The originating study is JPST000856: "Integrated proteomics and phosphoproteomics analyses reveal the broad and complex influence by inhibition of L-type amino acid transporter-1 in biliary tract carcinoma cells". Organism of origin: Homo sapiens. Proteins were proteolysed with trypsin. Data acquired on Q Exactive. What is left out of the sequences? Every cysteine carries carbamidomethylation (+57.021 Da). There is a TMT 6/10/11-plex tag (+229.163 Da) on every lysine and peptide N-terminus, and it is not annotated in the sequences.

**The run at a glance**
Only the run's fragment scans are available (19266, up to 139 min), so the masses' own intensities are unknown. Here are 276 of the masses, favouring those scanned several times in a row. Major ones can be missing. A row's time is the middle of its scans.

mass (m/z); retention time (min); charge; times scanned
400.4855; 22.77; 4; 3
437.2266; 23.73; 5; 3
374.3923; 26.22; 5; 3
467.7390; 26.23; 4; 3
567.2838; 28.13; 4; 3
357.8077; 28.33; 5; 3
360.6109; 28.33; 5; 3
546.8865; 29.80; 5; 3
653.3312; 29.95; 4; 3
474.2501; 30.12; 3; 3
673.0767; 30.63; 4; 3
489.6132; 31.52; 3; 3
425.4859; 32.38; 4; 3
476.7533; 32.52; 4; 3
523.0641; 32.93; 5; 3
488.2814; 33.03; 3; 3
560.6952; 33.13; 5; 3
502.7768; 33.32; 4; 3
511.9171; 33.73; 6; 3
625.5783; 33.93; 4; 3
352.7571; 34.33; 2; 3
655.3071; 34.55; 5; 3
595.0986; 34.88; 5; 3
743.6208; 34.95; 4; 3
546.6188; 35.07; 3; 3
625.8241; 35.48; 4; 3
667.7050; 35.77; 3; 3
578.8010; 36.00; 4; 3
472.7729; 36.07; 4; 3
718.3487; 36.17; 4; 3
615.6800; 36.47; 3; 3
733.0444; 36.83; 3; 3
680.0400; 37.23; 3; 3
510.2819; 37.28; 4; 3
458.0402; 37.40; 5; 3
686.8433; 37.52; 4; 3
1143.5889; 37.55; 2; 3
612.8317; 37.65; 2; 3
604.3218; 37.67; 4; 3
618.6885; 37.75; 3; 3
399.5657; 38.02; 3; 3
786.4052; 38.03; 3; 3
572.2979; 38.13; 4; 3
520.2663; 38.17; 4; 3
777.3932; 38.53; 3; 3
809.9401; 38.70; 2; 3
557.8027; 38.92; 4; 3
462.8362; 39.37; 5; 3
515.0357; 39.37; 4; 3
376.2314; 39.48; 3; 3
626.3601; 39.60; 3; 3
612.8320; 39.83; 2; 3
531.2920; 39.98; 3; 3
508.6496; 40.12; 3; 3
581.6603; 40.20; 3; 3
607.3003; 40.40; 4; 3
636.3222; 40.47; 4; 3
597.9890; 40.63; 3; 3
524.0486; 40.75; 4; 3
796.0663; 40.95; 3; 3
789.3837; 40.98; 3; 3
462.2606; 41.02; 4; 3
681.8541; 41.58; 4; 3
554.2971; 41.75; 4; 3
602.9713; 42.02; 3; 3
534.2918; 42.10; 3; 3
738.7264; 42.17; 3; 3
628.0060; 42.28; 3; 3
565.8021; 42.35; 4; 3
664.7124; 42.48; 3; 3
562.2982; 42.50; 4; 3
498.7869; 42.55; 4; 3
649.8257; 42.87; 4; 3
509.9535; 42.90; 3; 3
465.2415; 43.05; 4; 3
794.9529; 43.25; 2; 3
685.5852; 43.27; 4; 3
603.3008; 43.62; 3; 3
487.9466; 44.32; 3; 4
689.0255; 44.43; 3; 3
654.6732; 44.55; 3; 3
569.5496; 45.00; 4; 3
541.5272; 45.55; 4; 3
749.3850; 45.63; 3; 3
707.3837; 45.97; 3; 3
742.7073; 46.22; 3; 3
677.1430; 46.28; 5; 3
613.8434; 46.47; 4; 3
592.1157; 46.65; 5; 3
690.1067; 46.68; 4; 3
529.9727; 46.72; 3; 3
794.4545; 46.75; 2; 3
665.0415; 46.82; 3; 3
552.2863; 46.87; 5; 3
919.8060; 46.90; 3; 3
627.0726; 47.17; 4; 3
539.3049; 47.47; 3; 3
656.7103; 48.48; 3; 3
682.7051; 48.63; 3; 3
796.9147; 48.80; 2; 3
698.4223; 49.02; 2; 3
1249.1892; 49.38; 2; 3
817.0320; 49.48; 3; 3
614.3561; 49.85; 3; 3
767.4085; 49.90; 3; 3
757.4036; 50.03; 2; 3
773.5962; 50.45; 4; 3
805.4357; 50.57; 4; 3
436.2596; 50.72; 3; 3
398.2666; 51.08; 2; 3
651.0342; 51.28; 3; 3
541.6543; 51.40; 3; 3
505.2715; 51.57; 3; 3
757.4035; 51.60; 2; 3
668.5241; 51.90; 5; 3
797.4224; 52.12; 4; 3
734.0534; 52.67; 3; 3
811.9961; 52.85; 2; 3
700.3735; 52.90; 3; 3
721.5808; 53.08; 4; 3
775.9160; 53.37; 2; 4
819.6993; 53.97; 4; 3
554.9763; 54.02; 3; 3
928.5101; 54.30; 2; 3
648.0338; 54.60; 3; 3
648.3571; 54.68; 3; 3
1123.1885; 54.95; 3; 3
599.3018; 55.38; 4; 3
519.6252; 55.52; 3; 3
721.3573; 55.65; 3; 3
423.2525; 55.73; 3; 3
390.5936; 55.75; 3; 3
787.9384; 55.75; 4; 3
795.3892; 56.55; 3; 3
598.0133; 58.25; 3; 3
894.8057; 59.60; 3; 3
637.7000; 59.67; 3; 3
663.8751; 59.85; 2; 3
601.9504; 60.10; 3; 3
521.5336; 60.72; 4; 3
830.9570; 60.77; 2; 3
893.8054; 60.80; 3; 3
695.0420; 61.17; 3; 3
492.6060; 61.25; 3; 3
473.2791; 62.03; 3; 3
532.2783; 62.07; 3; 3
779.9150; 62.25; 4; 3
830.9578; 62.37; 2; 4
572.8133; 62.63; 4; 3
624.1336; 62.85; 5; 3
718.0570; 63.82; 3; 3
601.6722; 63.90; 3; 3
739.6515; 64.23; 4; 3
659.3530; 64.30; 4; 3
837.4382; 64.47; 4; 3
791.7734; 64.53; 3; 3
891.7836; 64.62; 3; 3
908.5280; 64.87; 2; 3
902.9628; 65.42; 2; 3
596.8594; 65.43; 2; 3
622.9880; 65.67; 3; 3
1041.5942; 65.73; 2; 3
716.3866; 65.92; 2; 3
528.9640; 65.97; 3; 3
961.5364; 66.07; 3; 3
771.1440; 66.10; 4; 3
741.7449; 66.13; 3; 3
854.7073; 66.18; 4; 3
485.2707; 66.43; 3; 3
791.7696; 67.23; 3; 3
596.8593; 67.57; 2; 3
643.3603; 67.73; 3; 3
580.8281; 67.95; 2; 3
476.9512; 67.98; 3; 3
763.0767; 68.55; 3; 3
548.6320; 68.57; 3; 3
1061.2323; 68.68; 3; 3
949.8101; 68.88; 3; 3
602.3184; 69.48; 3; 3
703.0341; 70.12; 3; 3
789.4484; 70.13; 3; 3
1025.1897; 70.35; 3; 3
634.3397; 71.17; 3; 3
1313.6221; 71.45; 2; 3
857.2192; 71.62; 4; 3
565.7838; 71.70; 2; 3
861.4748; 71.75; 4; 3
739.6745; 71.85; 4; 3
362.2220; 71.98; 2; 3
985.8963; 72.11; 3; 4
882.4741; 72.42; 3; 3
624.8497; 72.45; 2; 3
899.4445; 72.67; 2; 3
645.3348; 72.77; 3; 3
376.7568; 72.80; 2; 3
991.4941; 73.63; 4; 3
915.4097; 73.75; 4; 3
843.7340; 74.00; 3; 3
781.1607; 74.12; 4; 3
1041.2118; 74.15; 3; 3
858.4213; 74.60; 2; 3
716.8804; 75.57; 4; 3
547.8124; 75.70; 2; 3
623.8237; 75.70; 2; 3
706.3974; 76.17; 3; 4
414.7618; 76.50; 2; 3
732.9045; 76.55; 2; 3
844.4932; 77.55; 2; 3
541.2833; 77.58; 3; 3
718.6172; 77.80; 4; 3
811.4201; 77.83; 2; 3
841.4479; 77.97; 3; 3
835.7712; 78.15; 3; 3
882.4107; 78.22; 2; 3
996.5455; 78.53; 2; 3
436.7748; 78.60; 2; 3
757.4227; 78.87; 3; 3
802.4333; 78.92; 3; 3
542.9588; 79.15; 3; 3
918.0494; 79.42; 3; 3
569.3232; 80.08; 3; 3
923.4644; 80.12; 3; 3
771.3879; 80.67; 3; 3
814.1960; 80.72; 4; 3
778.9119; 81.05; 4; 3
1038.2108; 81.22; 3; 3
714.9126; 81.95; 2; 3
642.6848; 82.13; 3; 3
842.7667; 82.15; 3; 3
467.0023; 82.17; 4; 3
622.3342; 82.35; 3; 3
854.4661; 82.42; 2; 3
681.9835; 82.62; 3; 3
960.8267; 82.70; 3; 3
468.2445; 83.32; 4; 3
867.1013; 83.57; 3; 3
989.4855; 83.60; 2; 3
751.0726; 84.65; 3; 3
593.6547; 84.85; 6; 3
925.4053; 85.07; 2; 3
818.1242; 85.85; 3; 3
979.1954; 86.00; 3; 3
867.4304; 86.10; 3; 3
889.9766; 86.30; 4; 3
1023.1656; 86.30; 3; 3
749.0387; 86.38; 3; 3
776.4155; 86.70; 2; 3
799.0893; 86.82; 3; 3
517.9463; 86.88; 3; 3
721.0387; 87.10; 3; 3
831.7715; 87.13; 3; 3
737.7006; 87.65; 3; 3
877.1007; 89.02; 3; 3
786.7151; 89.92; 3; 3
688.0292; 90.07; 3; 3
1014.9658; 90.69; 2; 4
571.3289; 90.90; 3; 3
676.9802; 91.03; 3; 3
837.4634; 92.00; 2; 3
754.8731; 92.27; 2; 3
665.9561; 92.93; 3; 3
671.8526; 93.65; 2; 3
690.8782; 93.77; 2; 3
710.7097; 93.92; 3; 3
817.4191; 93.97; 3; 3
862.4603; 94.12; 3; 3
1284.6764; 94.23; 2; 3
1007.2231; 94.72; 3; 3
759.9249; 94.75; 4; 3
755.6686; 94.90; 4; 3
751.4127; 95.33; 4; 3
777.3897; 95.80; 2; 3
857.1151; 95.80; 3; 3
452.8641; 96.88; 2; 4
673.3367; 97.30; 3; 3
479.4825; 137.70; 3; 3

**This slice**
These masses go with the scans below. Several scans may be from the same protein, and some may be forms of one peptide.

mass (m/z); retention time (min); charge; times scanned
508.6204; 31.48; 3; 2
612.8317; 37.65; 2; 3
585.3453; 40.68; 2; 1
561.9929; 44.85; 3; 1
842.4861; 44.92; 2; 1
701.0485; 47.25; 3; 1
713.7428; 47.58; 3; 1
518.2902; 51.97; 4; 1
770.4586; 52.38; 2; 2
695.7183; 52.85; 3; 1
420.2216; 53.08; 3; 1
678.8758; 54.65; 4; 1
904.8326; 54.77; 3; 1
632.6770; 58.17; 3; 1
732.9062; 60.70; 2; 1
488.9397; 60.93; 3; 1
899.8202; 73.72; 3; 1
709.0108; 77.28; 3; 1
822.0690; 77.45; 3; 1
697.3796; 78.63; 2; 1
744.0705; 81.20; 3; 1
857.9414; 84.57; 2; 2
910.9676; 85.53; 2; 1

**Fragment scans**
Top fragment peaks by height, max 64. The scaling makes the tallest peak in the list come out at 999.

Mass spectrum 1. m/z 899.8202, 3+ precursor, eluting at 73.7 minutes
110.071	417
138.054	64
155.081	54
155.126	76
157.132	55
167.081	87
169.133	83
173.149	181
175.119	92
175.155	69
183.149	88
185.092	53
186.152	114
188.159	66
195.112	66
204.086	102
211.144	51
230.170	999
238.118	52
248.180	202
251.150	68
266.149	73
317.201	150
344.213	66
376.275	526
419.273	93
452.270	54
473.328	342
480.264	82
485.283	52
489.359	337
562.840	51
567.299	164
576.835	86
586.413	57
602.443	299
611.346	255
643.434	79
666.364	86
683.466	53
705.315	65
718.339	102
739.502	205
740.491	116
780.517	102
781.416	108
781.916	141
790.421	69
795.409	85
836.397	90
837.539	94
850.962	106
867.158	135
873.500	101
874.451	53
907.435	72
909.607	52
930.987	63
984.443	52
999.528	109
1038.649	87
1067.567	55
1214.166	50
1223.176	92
Putative IDs:
- SYSVEKS(ph)PQDEGLHLLK - 99%
Source protein: [F-actin]-monooxygenase MICAL3 (MICAL3, Q7RTP6)
Identified fragments: {"y1": 376.28, "y2": 489.36, "y3": 602.44, "y4": 739.50, "y6": 909.61, "y7": 1038.65, "b1": 317.20, "b2": 480.26, "b3": 567.30, "b4": 666.36, "b5": 795.41, "b6 2+": 576.84, "b7-H3PO4 2+": 611.35, "b10-H3PO4 2+": 781.42, "b12-H3PO4 2+": 874.45, "b13-H3PO4 2+": 930.99, "a2": 452.27, "precursor-H3PO4 3+": 867.16, "internal LH": 251.15, "immonium H": 110.07, "cleaved tag": 230.17, "b10-H3PO4 2+ isotope": 781.92}

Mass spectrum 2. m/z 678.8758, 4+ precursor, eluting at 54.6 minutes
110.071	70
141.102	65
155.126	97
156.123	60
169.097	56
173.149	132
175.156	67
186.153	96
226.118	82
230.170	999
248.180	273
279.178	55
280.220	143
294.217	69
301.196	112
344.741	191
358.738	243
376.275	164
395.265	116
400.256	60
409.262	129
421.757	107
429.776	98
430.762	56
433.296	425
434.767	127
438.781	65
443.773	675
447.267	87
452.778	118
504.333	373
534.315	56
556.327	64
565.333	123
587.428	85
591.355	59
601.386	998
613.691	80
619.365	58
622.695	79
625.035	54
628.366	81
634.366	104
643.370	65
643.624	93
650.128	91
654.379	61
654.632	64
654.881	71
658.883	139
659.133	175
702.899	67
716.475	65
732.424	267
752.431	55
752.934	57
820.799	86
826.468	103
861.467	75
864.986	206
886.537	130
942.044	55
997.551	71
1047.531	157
Putative IDs:
- KETS(ph)PQVKGEEMPAGK - 95%
Source protein: RNA exonuclease 4 (REXO4, Q9GZR2)
Identified fragments: {"y1": 376.28, "y2": 433.30, "y3": 504.33, "y4": 601.39, "y4 2+": 301.20, "y5": 732.42, "y6": 861.47, "y8": 1047.53, "y9 2+": 702.90, "y10 2+": 752.43, "y12 2+": 864.99, "b1": 587.43, "b1 2+": 294.22, "b2": 716.48, "b2 2+": 358.74, "b3 2+": 409.26, "b3-H2O 2+": 400.26, "b4-H3PO4": 886.54, "b4-H3PO4 2+": 443.77, "b6-H3PO4 2+": 556.33, "b11-H3PO4 2+": 942.04, "precursor-H3PO4 4+": 654.38, "internal PA-CO": 141.10, "internal PA": 169.10, "internal PQ": 226.12, "cleaved tag": 230.17, "precursor-H3PO4 4+ isotope": 654.63, "precursor-H3PO4 4+ 2nd isotope": 654.88, "y10 2+ isotope": 752.93}

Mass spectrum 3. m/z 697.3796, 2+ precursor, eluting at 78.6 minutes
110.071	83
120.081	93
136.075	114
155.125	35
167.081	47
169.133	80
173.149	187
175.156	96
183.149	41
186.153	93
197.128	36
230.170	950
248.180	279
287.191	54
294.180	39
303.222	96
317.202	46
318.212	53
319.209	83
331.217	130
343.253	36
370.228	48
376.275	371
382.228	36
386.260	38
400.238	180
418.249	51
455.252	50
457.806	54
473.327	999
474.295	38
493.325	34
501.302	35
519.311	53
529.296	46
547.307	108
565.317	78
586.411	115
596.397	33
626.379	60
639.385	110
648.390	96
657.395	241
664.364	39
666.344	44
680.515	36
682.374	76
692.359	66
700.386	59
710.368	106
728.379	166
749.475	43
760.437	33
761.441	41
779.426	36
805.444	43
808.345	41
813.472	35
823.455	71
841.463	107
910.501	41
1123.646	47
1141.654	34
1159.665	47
Putative IDs:
- TS(ph)FYLPK - 98%
Source protein: Ras association domain-containing protein 1 (RASSF1, Q9NS23)
Identified fragments: {"y1": 376.28, "y2": 473.33, "y3": 586.41, "y4": 749.48, "b1": 331.22, "b4": 808.35, "b2-H3PO4": 400.24, "b3-H3PO4": 547.31, "b4-H3PO4": 710.37, "b5-H3PO4": 823.46, "a1": 303.22, "precursor-H3PO4 2+": 648.39, "immonium F": 120.08, "immonium Y": 136.08, "cleaved tag": 230.17}

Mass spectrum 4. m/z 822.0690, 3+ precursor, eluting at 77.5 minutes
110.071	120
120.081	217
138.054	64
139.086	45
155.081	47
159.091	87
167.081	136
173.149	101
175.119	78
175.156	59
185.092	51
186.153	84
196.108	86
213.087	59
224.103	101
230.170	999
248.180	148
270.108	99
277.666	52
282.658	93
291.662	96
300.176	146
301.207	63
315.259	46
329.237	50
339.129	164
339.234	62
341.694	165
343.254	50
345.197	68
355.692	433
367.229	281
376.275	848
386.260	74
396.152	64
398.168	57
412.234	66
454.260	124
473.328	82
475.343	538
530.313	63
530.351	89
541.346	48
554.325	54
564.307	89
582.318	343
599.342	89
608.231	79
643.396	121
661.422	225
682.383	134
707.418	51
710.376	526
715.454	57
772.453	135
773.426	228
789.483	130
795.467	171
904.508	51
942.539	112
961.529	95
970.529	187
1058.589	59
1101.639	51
Putative IDs:
- HSQQLFPDGS(ph)PGDQWVK - 90%
Source protein: m7GpppN-mRNA hydrolase (DCP2, Q8IU60)
Identified fragments: {"y1": 376.28, "y2": 475.34, "y3": 661.42, "y4": 789.48, "y5": 904.51, "y6": 961.53, "y7": 1058.59, "b1": 367.23, "b2": 454.26, "b3": 582.32, "b3 2+": 291.66, "b4": 710.38, "b4 2+": 355.69, "b5 2+": 412.23, "b6": 970.53, "y4-NH3": 772.45, "b3-H2O": 564.31, "b3-H2O 2+": 282.66, "a1": 339.23, "a3": 554.33, "a4": 682.38, "a6": 942.54, "internal PG": 155.08, "internal PD-CO": 185.09, "internal PD": 213.09, "internal PDG": 270.11, "internal PGDQ": 398.17, "immonium H": 110.07, "immonium F": 120.08, "immonium W": 159.09, "cleaved tag": 230.17}

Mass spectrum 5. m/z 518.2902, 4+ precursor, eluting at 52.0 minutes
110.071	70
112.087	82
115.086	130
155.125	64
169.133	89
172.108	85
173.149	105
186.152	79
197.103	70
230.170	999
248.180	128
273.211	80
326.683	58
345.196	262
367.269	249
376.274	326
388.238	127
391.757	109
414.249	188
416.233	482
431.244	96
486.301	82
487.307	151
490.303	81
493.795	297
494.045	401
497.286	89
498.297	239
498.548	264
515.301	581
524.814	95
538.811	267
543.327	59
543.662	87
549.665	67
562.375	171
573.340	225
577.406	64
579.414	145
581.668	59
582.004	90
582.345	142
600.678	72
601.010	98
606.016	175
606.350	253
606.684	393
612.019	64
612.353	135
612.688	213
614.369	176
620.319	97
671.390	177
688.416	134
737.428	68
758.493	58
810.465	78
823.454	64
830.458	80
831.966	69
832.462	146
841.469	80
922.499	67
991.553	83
Putative IDs:
- DAVVGRPS(ph)MDKK - 99%
Source protein: Atlastin-3 (ATL3, Q6DD88)
Identified fragments: {"y1": 376.27, "y2 2+": 367.27, "y4 2+": 490.30, "b1": 345.20, "b2": 416.23, "b3": 515.30, "b4": 614.37, "b5": 671.39, "b6 2+": 414.25, "y5-H3PO4 2+": 524.81, "y6-H3PO4 2+": 573.34, "b3-H2O": 497.29, "b6-NH3": 810.47, "b10-H3PO4 2+": 620.32, "a2": 388.24, "a3": 487.31, "precursor-H3PO4 4+": 493.80, "immonium R-NH3": 112.09, "cleaved tag": 230.17, "precursor-H3PO4 4+ isotope": 494.05}

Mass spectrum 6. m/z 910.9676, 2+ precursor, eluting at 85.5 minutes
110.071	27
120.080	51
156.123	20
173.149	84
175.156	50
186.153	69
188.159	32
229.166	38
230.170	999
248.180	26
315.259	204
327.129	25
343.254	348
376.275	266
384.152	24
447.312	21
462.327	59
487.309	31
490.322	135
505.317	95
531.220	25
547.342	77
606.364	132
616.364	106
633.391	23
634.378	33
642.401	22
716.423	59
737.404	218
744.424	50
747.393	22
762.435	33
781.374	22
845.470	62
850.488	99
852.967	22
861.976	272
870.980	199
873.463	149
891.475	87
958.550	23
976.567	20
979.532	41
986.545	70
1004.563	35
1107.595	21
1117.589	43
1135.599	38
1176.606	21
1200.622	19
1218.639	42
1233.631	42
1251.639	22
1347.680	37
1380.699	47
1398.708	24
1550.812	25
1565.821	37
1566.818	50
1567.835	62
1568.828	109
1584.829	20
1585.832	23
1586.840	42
Putative IDs:
- LFGS(ph)QEIMTEK - 99%
Source protein: Histone acetyltransferase KAT6A (KAT6A, Q92794)
Identified fragments: {"y1": 376.28, "y2": 505.32, "y3": 606.36, "y4": 737.40, "y5": 850.49, "y6": 979.53, "y7": 1107.60, "b1": 343.25, "b2": 490.32, "b3": 547.34, "y2-H2O": 487.31, "y8-H3PO4": 1176.61, "y9-H3PO4": 1233.63, "y10-H3PO4": 1380.70, "b4-H3PO4": 616.36, "b5-H3PO4": 744.42, "b6-H3PO4": 873.46, "b7-H3PO4": 986.55, "b8-H3PO4": 1117.59, "b9-H3PO4": 1218.64, "b10-H3PO4": 1347.68, "a1": 315.26, "a2": 462.33, "precursor-H3PO4 2+": 861.98, "immonium F": 120.08, "cleaved tag": 230.17}

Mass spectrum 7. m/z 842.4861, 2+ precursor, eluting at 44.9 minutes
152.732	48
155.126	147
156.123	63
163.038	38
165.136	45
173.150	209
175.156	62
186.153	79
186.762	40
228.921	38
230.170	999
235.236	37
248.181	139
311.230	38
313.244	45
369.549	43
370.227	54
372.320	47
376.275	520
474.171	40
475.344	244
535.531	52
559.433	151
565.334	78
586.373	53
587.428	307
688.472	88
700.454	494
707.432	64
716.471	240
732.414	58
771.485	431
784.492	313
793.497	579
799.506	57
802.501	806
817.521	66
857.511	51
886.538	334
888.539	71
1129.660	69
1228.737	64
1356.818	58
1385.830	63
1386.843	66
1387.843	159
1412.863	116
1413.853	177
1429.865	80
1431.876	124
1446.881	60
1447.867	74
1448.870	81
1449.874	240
Relative to scan 2, this peptide measures about 1028.52 Da lighter. Shared peaks include scan 2's b1, b2 and y1.
Putative IDs:
- KETS(ph)PQVK - 95%
Source protein: RNA exonuclease 4 (REXO4, Q9GZR2)
Identified fragments: {"y1": 376.28, "y2": 475.34, "y4": 700.45, "b1": 587.43, "b2": 716.47, "b3": 817.52, "y3-NH3": 586.37, "b3-H2O": 799.51, "b4-H3PO4": 886.54, "a1": 559.43, "a2": 688.47, "precursor-H3PO4 2+": 793.50, "cleaved tag": 230.17}

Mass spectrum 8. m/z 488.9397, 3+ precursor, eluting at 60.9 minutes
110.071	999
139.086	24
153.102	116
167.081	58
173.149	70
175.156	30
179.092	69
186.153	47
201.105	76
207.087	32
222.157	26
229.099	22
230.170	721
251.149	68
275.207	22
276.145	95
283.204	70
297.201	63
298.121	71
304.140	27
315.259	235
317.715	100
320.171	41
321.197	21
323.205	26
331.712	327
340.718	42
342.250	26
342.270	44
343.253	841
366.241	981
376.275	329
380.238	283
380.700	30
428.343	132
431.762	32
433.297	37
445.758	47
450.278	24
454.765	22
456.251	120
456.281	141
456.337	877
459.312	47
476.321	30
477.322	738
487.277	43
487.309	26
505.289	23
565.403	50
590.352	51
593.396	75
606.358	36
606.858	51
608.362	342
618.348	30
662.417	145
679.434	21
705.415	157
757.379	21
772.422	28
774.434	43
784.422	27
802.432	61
Putative IDs:
- LLHS(ph)PMTK - 99%
Source protein: Guanine nucleotide-binding protein-like 3-like protein (GNL3L, Q9NVN8)
Identified fragments: {"y1": 376.28, "y2": 477.32, "y3": 608.36, "y4": 705.42, "b1": 343.25, "b2": 456.34, "b3": 593.40, "b3 2+": 297.20, "b4 2+": 380.70, "y2-H2O": 459.31, "y3-H2O": 590.35, "y5-H3PO4": 774.43, "y6-H3PO4 2+": 456.25, "b4-H3PO4": 662.42, "b4-H3PO4 2+": 331.71, "b5-H3PO4 2+": 380.24, "b6-H3PO4 2+": 445.76, "a1": 315.26, "a2": 428.34, "a3": 565.40, "precursor-H3PO4 3+": 456.28, "internal PM-CO": 201.11, "internal PM": 229.10, "internal LH": 251.15, "immonium H": 110.07, "cleaved tag": 230.17}

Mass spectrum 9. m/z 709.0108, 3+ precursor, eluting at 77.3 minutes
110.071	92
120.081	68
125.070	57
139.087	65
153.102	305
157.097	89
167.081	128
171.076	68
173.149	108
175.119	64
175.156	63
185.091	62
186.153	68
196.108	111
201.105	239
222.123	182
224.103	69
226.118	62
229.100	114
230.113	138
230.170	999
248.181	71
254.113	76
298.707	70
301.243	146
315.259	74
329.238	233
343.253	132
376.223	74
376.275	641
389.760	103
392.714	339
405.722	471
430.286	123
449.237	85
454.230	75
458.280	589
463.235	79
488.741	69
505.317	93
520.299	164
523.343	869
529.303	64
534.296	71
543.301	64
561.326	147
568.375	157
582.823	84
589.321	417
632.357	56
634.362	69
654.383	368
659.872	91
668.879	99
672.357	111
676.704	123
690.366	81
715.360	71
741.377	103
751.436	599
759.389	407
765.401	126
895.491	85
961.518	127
Putative IDs: unknown

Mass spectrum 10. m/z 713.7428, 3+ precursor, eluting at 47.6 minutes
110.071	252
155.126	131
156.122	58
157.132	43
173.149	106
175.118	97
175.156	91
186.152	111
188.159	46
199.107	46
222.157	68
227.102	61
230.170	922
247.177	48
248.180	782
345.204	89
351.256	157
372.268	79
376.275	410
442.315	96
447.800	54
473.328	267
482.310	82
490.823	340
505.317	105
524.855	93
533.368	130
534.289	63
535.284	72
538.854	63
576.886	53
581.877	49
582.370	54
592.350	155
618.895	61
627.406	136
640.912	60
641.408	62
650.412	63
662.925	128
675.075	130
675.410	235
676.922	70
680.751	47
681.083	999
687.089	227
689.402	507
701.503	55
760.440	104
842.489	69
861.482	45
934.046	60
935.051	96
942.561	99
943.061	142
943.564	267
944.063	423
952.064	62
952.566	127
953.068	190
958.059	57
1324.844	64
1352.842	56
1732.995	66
Putative IDs:
- KRPAS(ph)LSTAPSEK - 95%
Source protein: Isoform 2 of Centrosomal protein of 131 kDa (CEP131, Q9UPN4-2) (or a close relative)
Identified fragments: {"y1": 376.28, "y2": 505.32, "y3": 592.35, "y4": 689.40, "y4 2+": 345.20, "y5": 760.44, "y6": 861.48, "b2 2+": 372.27, "b4-NH3 2+": 447.80, "b5-H3PO4 2+": 490.82, "b8-H3PO4 2+": 641.41, "b9-H3PO4": 1352.84, "b9-H3PO4 2+": 676.92, "precursor-H3PO4 3+": 681.08, "cleaved tag": 230.17}

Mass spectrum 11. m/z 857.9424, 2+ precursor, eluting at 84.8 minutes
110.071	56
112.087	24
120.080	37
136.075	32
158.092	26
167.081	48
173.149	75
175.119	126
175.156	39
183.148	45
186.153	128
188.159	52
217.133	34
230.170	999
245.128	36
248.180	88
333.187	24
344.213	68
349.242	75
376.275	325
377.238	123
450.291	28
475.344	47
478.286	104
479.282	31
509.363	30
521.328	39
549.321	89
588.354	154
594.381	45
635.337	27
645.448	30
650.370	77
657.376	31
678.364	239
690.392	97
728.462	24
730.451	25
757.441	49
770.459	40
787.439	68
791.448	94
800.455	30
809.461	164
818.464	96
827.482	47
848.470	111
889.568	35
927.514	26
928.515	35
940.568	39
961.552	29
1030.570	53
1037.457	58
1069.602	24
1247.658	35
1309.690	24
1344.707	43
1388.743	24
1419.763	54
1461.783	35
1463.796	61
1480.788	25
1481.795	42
Putative IDs:
- NATAVT(ph)GRFIEAR - 25%
- NAT(ph)AVTGRFIEAR - 5%
- something unlisted - 70%
Positional isomers that this scan does not fully resolve.
Source protein: ATPase family AAA domain-containing protein 3B (ATAD3B, Q5T9A4), if the peptide is right
Identified fragments under the best match: {"y1": 175.12, "y6": 791.45, "y7": 848.47, "b1": 344.21, "y1-NH3": 158.09, "y9-H3PO4": 1030.57, "immonium R-NH3": 112.09, "immonium F": 120.08, "cleaved tag": 230.17}

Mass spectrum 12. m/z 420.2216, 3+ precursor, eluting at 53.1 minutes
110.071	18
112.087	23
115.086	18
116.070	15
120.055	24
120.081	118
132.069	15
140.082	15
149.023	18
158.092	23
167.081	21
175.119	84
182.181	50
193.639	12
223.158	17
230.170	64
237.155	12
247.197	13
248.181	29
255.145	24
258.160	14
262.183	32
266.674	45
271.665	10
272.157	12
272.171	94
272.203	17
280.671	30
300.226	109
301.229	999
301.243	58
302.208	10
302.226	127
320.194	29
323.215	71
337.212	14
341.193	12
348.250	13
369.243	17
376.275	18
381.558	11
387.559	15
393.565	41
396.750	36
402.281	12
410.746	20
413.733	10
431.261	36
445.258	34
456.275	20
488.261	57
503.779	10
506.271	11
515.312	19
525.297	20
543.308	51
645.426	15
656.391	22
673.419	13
Putative IDs:
- RSSLFS(ph)PR - 99%
Source protein: [F-actin]-monooxygenase MICAL3 (MICAL3, Q7RTP6)
Identified fragments: {"y1": 175.12, "y2": 272.17, "b1 2+": 193.64, "b2 2+": 237.16, "b3 2+": 280.67, "b4": 673.42, "b4 2+": 337.21, "b5 2+": 410.75, "y1-NH3": 158.09, "y2-NH3": 255.15, "y3-H3PO4": 341.19, "y4-H3PO4": 488.26, "b2-NH3": 456.28, "b3-NH3": 543.31, "b3-H2O 2+": 271.67, "b3-NH3 2+": 272.16, "b4-NH3": 656.39, "b6-H3PO4 2+": 445.26, "a4": 645.43, "precursor-H3PO4 3+": 387.56, "immonium R-NH3": 112.09, "immonium F": 120.08, "cleaved tag": 230.17}

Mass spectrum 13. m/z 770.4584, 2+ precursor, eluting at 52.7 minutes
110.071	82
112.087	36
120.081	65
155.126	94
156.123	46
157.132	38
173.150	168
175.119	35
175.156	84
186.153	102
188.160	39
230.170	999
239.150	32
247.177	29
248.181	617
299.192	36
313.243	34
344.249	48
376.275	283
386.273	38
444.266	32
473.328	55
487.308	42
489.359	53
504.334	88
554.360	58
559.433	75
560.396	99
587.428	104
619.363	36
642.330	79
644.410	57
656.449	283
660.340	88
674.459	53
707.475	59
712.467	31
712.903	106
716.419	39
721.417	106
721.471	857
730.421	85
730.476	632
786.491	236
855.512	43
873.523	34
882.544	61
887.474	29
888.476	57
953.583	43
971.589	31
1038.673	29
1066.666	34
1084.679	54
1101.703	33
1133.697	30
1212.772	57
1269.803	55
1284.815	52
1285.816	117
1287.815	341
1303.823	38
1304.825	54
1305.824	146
Putative IDs:
- KS(ph)PEALK - 99%
Source protein: Histone acetyltransferase KAT6A (KAT6A, Q92794)
Identified fragments: {"y1": 376.28, "y2": 489.36, "y3": 560.40, "y5": 786.49, "b1": 587.43, "y6-H3PO4": 855.51, "b2-H3PO4": 656.45, "b4-H3PO4": 882.54, "b5-H3PO4": 953.58, "b6-H3PO4": 1066.67, "a1": 559.43, "precursor-H3PO4 2+": 721.47, "cleaved tag": 230.17}

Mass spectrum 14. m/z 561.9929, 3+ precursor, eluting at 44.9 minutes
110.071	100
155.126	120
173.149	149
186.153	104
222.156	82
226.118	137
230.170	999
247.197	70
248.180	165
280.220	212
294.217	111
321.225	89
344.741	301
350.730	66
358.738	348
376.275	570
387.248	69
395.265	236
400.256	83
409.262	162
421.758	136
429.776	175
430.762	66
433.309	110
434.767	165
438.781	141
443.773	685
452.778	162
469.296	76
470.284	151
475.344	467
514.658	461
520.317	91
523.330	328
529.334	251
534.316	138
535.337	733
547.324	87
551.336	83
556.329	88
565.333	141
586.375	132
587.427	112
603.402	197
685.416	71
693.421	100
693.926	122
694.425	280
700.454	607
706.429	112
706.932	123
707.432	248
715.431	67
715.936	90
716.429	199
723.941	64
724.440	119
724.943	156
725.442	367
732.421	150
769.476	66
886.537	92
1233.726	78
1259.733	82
Same neutral mass as scan 7, in a different charge state and at about the same time. Recurring here: that scan's b1, y1, y2 and y4.
Putative IDs:
- KETS(ph)PQVK - 90%
- KET(ph)SPQVK - 10%
Positional isomers that this scan does not fully resolve.
Source protein: RNA exonuclease 4 (REXO4, Q9GZR2)
Identified fragments under the best match: {"y1": 376.28, "y2": 475.34, "y3": 603.40, "y4": 700.45, "y4 2+": 350.73, "b1": 587.43, "b1 2+": 294.22, "b2 2+": 358.74, "b3 2+": 409.26, "y3-NH3": 586.38, "y5-H3PO4": 769.48, "b3-H2O 2+": 400.26, "b4-H3PO4": 886.54, "b4-H3PO4 2+": 443.77, "b6-H3PO4 2+": 556.33, "precursor-H3PO4 3+": 529.33, "cleaved tag": 230.17}

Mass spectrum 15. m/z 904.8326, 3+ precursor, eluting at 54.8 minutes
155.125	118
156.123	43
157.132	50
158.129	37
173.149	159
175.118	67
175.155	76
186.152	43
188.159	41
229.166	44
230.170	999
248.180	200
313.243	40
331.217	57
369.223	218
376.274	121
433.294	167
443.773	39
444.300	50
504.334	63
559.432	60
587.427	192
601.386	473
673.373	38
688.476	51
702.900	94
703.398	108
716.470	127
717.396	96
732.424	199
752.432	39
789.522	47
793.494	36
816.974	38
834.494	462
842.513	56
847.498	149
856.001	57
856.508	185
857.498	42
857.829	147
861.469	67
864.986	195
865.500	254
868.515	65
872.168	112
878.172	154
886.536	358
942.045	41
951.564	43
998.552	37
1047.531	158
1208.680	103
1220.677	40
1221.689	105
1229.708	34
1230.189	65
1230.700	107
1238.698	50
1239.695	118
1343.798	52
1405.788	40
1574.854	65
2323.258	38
The same neutral mass as scan 2, at another charge and at about the same time. The peaks in common include that scan's y3, y4, y5, y6, y8, y9 2+, y10 2+ and y12 2+.
Putative IDs:
- KETS(ph)PQVKGEEMPAGK - 95%
Source protein: RNA exonuclease 4 (REXO4, Q9GZR2)
Identified fragments: {"y1": 376.27, "y2": 433.29, "y3": 504.33, "y4": 601.39, "y5": 732.42, "y6": 861.47, "y8": 1047.53, "y9 2+": 702.90, "y10 2+": 752.43, "y12 2+": 864.99, "b1": 587.43, "b2": 716.47, "b4-H3PO4": 886.54, "b4-H3PO4 2+": 443.77, "b11-H3PO4 2+": 942.05, "a1": 559.43, "a2": 688.48, "a3": 789.52, "precursor-H3PO4 3+": 872.17, "internal KGEE": 673.37, "cleaved tag": 230.17, "y9 2+ isotope": 703.40}

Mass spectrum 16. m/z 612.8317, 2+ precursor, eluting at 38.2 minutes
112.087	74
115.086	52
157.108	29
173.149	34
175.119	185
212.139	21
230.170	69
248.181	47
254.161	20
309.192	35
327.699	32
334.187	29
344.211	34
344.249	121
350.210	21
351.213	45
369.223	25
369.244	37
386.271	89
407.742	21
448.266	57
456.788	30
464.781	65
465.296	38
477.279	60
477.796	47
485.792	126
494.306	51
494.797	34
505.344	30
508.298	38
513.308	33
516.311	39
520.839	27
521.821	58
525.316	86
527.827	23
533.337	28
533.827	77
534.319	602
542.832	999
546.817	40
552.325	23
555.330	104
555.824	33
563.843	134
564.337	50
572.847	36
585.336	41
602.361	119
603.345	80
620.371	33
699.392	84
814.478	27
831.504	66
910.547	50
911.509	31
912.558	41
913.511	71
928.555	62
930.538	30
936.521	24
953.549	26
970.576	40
Putative IDs: unidentified

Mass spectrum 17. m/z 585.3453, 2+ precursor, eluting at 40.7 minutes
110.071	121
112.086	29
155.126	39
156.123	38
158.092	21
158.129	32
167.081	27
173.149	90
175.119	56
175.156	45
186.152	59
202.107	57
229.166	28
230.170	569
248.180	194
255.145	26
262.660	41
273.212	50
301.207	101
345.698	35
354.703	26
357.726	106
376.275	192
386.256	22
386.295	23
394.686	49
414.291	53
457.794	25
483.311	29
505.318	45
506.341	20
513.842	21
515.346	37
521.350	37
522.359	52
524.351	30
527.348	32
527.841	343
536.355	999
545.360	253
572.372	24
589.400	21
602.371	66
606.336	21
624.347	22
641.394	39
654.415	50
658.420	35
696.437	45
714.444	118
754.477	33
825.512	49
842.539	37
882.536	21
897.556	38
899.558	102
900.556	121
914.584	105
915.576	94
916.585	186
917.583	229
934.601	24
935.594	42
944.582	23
Putative IDs: none found

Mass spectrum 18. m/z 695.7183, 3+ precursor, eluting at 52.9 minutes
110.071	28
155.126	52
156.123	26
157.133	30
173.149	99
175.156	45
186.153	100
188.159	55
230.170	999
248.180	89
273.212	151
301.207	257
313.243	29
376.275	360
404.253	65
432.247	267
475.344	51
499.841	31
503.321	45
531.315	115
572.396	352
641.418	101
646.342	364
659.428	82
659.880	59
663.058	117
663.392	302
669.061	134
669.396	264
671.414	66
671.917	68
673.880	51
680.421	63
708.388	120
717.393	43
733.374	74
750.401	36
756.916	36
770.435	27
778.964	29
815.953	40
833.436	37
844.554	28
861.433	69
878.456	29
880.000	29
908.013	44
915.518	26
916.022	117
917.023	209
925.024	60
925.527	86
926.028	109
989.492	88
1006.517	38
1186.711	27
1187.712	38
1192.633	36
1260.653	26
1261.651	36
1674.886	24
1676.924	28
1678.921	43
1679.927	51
Putative IDs:
- AMVDSQQKS(ph)PVK - 99%
Source protein: Dystonin (DST, Q03001)
Identified fragments: {"y1": 376.28, "y2": 475.34, "y3": 572.40, "b1": 301.21, "b2": 432.25, "b3": 531.32, "b4": 646.34, "b5": 733.37, "b6": 861.43, "b7": 989.49, "b8 2+": 673.88, "y4-H3PO4": 641.42, "y5-H3PO4 2+": 499.84, "y8-H3PO4 2+": 671.41, "b9-H3PO4 2+": 708.39, "b10-H3PO4 2+": 756.92, "a1": 273.21, "a2": 404.25, "a3": 503.32, "a6": 833.44, "precursor-H3PO4 3+": 663.06, "cleaved tag": 230.17, "y8-H3PO4 2+ isotope": 671.92}

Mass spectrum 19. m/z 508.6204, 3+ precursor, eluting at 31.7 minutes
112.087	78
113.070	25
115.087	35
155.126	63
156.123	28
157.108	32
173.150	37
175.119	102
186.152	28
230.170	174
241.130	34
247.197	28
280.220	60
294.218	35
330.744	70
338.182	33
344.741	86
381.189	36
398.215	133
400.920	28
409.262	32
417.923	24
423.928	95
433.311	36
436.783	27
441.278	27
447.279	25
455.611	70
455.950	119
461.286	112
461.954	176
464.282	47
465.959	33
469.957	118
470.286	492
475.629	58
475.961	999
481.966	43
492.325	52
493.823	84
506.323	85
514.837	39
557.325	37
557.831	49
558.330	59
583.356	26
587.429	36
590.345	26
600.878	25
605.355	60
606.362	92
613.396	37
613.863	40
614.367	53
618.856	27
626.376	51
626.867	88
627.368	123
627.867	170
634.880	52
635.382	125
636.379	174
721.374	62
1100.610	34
Putative IDs:
- KTPSRPGS(ph)R - 99%
Source protein: Dystonin (DST, Q03001)
Identified fragments: {"y1": 175.12, "b1": 587.43, "b1 2+": 294.22, "b2 2+": 344.74, "b4 2+": 436.78, "b5 2+": 514.84, "y1-H2O": 157.11, "y4-H3PO4": 398.22, "b5-NH3 2+": 506.32, "b7-NH3 2+": 583.36, "precursor-H3PO4 3+": 475.96, "immonium R-NH3": 112.09, "cleaved tag": 230.17}

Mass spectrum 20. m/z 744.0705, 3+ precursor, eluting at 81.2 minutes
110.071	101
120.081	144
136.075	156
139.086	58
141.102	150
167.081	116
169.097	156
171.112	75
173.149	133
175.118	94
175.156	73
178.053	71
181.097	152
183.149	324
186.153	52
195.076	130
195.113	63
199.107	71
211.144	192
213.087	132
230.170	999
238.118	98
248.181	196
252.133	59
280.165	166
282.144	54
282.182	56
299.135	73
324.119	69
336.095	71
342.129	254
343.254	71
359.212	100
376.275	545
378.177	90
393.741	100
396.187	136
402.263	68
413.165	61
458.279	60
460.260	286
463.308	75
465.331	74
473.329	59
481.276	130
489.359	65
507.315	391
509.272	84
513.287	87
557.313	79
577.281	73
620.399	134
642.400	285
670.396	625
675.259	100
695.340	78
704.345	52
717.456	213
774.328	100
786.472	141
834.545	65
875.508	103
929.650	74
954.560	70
Putative IDs:
- ETPLPPSNLPAS(ph)PLMK - 98%
Source protein: E3 ubiquitin-protein ligase TRIM13 (TRIM13, O60858)
Identified fragments: {"y1": 376.28, "y2": 507.32, "y3": 620.40, "y4": 717.46, "b1": 359.21, "b2": 460.26, "b3": 557.31, "b4": 670.40, "y5-H3PO4": 786.47, "y5-H3PO4 2+": 393.74, "y7-H3PO4": 954.56, "a4": 642.40, "internal PPS": 282.14, "internal LPA": 282.18, "internal PSN": 299.14, "internal PAS(ph)": 336.10, "internal PPSN": 396.19, "internal PPSNL": 509.27, "cleaved tag": 230.17}

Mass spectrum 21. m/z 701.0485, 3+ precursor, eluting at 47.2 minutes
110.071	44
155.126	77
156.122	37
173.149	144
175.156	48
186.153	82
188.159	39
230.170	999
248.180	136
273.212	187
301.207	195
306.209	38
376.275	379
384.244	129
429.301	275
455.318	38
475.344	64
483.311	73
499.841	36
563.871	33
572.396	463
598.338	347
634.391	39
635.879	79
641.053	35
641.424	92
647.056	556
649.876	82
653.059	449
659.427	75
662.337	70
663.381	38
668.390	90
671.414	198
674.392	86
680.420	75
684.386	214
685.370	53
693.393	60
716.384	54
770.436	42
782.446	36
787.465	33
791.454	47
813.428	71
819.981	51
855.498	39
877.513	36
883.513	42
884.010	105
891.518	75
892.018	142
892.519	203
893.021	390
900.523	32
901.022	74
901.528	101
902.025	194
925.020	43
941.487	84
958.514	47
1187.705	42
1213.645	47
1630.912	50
Relative to scan 18, this peptide measures about 15.99 Da heavier. Recurring here: scan 18's b1, y1, y2 and y3. Shifted by that mass: that scan's b4 to 662.34.
Putative IDs:
- AM(ox)VDSQQKS(ph)PVK - 90%
- AM(ox)VDS(ph)QQKSPVK - 5%
Positional isomers that this scan does not fully resolve.
Source protein: Dystonin (DST, Q03001)
Identified fragments under the best match: {"y1": 376.28, "y2": 475.34, "y3": 572.40, "b1": 301.21, "b4": 662.34, "y5-H3PO4 2+": 499.84, "y6-H3PO4 2+": 563.87, "y8-H3PO4 2+": 671.41, "b2-CH4SO": 384.24, "b3-CH4SO": 483.31, "b4-CH4SO": 598.34, "b5-CH4SO": 685.37, "b6-CH4SO": 813.43, "b7-CH4SO": 941.49, "b9-H3PO4 2+": 716.38, "a1": 273.21, "precursor-H3PO4 3+": 668.39, "cleaved tag": 230.17}

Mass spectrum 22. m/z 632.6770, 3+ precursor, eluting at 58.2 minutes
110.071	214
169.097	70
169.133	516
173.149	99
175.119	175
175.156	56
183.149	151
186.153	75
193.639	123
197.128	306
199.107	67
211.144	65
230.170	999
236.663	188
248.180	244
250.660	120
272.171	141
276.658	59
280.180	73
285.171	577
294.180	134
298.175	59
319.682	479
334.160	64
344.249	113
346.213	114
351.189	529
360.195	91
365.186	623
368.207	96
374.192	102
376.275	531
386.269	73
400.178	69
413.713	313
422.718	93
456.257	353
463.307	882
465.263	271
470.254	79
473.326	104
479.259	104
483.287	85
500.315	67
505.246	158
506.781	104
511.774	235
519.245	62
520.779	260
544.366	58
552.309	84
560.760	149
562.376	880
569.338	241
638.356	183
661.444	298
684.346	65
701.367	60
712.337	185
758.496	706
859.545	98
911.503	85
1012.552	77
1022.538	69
Putative IDs:
- RNS(ph)CPLTPVVSK - 99%
Source protein: rRNA methyltransferase 1, mitochondrial (MRM1, Q6IN84)
Identified fragments: {"y1": 376.28, "y2": 463.31, "y3": 562.38, "y4": 661.44, "y5": 758.50, "y6": 859.55, "b1": 386.27, "b1 2+": 193.64, "b2": 500.32, "b2 2+": 250.66, "b3 2+": 334.16, "b6 2+": 519.25, "y3-H2O": 544.37, "b2-NH3": 483.29, "b3-H3PO4": 569.34, "b3-H3PO4 2+": 285.17, "b4-H3PO4 2+": 365.19, "b5-H3PO4 2+": 413.71, "b6-H3PO4 2+": 470.25, "b7-H3PO4 2+": 520.78, "b7-H2O 2+": 560.76, "internal PV-CO": 169.13, "internal PL-CO": 183.15, "internal PV": 197.13, "internal TP": 199.11, "internal PL": 211.14, "internal TPV": 298.18, "cleaved tag": 230.17}

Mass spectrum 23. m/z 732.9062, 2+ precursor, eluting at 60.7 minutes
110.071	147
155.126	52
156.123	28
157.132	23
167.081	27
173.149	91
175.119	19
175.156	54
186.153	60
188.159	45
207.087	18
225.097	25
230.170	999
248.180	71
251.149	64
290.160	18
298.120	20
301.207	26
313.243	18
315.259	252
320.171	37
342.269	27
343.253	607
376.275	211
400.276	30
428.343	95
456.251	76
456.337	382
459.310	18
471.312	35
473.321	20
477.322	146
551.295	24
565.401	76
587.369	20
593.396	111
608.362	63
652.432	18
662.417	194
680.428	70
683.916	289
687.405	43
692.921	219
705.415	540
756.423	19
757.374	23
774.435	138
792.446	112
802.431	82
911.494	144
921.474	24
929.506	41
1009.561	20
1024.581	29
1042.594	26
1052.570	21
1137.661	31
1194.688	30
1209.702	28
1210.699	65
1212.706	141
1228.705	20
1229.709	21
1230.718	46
Same neutral mass as scan 8, in a different charge state and at about the same time. Recurring here: that scan's b1, b2, b3, y1, y2, y3 and y4.
Putative IDs:
- LLHS(ph)PMTK - 99%
Source protein: Guanine nucleotide-binding protein-like 3-like protein (GNL3L, Q9NVN8)
Identified fragments: {"y1": 376.28, "y2": 477.32, "y3": 608.36, "y4": 705.42, "b1": 343.25, "b2": 456.34, "b3": 593.40, "y2-H2O": 459.31, "y4-H2O": 687.41, "y5-H3PO4": 774.44, "y6-H3PO4": 911.49, "y6-H3PO4 2+": 456.25, "y7-H3PO4": 1024.58, "b4-H3PO4": 662.42, "a1": 315.26, "a2": 428.34, "a3": 565.40, "precursor-H3PO4 2+": 683.92, "internal LH": 251.15, "immonium H": 110.07, "cleaved tag": 230.17}

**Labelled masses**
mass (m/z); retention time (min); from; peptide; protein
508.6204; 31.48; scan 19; KTPSRPGS(ph)R; DST
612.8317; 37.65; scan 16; not assigned; -
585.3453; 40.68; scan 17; not assigned; -
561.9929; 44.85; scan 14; KETS(ph)PQVK (site uncertain); REXO4
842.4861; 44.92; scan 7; KETS(ph)PQVK; REXO4
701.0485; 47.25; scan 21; AM(ox)VDSQQKS(ph)PVK (site uncertain); DST
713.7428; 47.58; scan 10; KRPAS(ph)LSTAPSEK; CEP131 (or a close relative)
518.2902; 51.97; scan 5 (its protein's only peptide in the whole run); DAVVGRPS(ph)MDKK; ATL3 (rests on one peptide)
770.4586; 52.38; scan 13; KS(ph)PEALK; KAT6A
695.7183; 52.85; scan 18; AMVDSQQKS(ph)PVK; DST
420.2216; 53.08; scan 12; RSSLFS(ph)PR; MICAL3
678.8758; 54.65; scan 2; KETS(ph)PQVKGEEMPAGK; REXO4
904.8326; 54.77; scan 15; KETS(ph)PQVKGEEMPAGK; REXO4
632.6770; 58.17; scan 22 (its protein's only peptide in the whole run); RNS(ph)CPLTPVVSK; MRM1 (rests on one peptide)
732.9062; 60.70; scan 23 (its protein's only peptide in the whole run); LLHS(ph)PMTK; GNL3L (rests on one peptide)
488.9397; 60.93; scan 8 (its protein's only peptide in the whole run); LLHS(ph)PMTK; GNL3L (rests on one peptide)
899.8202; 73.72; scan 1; SYSVEKS(ph)PQDEGLHLLK; MICAL3
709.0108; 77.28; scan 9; not assigned; -
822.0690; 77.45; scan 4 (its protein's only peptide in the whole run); HSQQLFPDGS(ph)PGDQWVK; DCP2 (rests on one peptide)
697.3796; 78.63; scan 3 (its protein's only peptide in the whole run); TS(ph)FYLPK; RASSF1 (rests on one peptide)
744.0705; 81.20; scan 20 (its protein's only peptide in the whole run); ETPLPPSNLPAS(ph)PLMK; TRIM13 (rests on one peptide)
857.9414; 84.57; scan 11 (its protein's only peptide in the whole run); NATAVT(ph)GRFIEAR (only a guess); ATAD3B, if the peptide is right (rests on one peptide)
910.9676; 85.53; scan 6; LFGS(ph)QEIMTEK; KAT6A

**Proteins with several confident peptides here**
- Scans 1 and 12: 2 peptides of [F-actin]-monooxygenase MICAL3 (MICAL3, Q7RTP6). These scans cover residues 1365-1381 and 1699-1706 of its 2002 residues.
- Scans 2, 7, 14 and 15: 2 peptides of RNA exonuclease 4 (REXO4, Q9GZR2). These scans cover residues 108-123 of its 422 residues.
- Scans 6 and 13: 2 peptides of Histone acetyltransferase KAT6A (KAT6A, Q92794). These scans cover residues 470-480 and 953-959 of its 2004 residues.
- Scans 18, 19 and 21: 2 peptides of Dystonin (DST, Q03001). These scans cover residues 1374-1385 and 7487-7495 of its 7570 residues.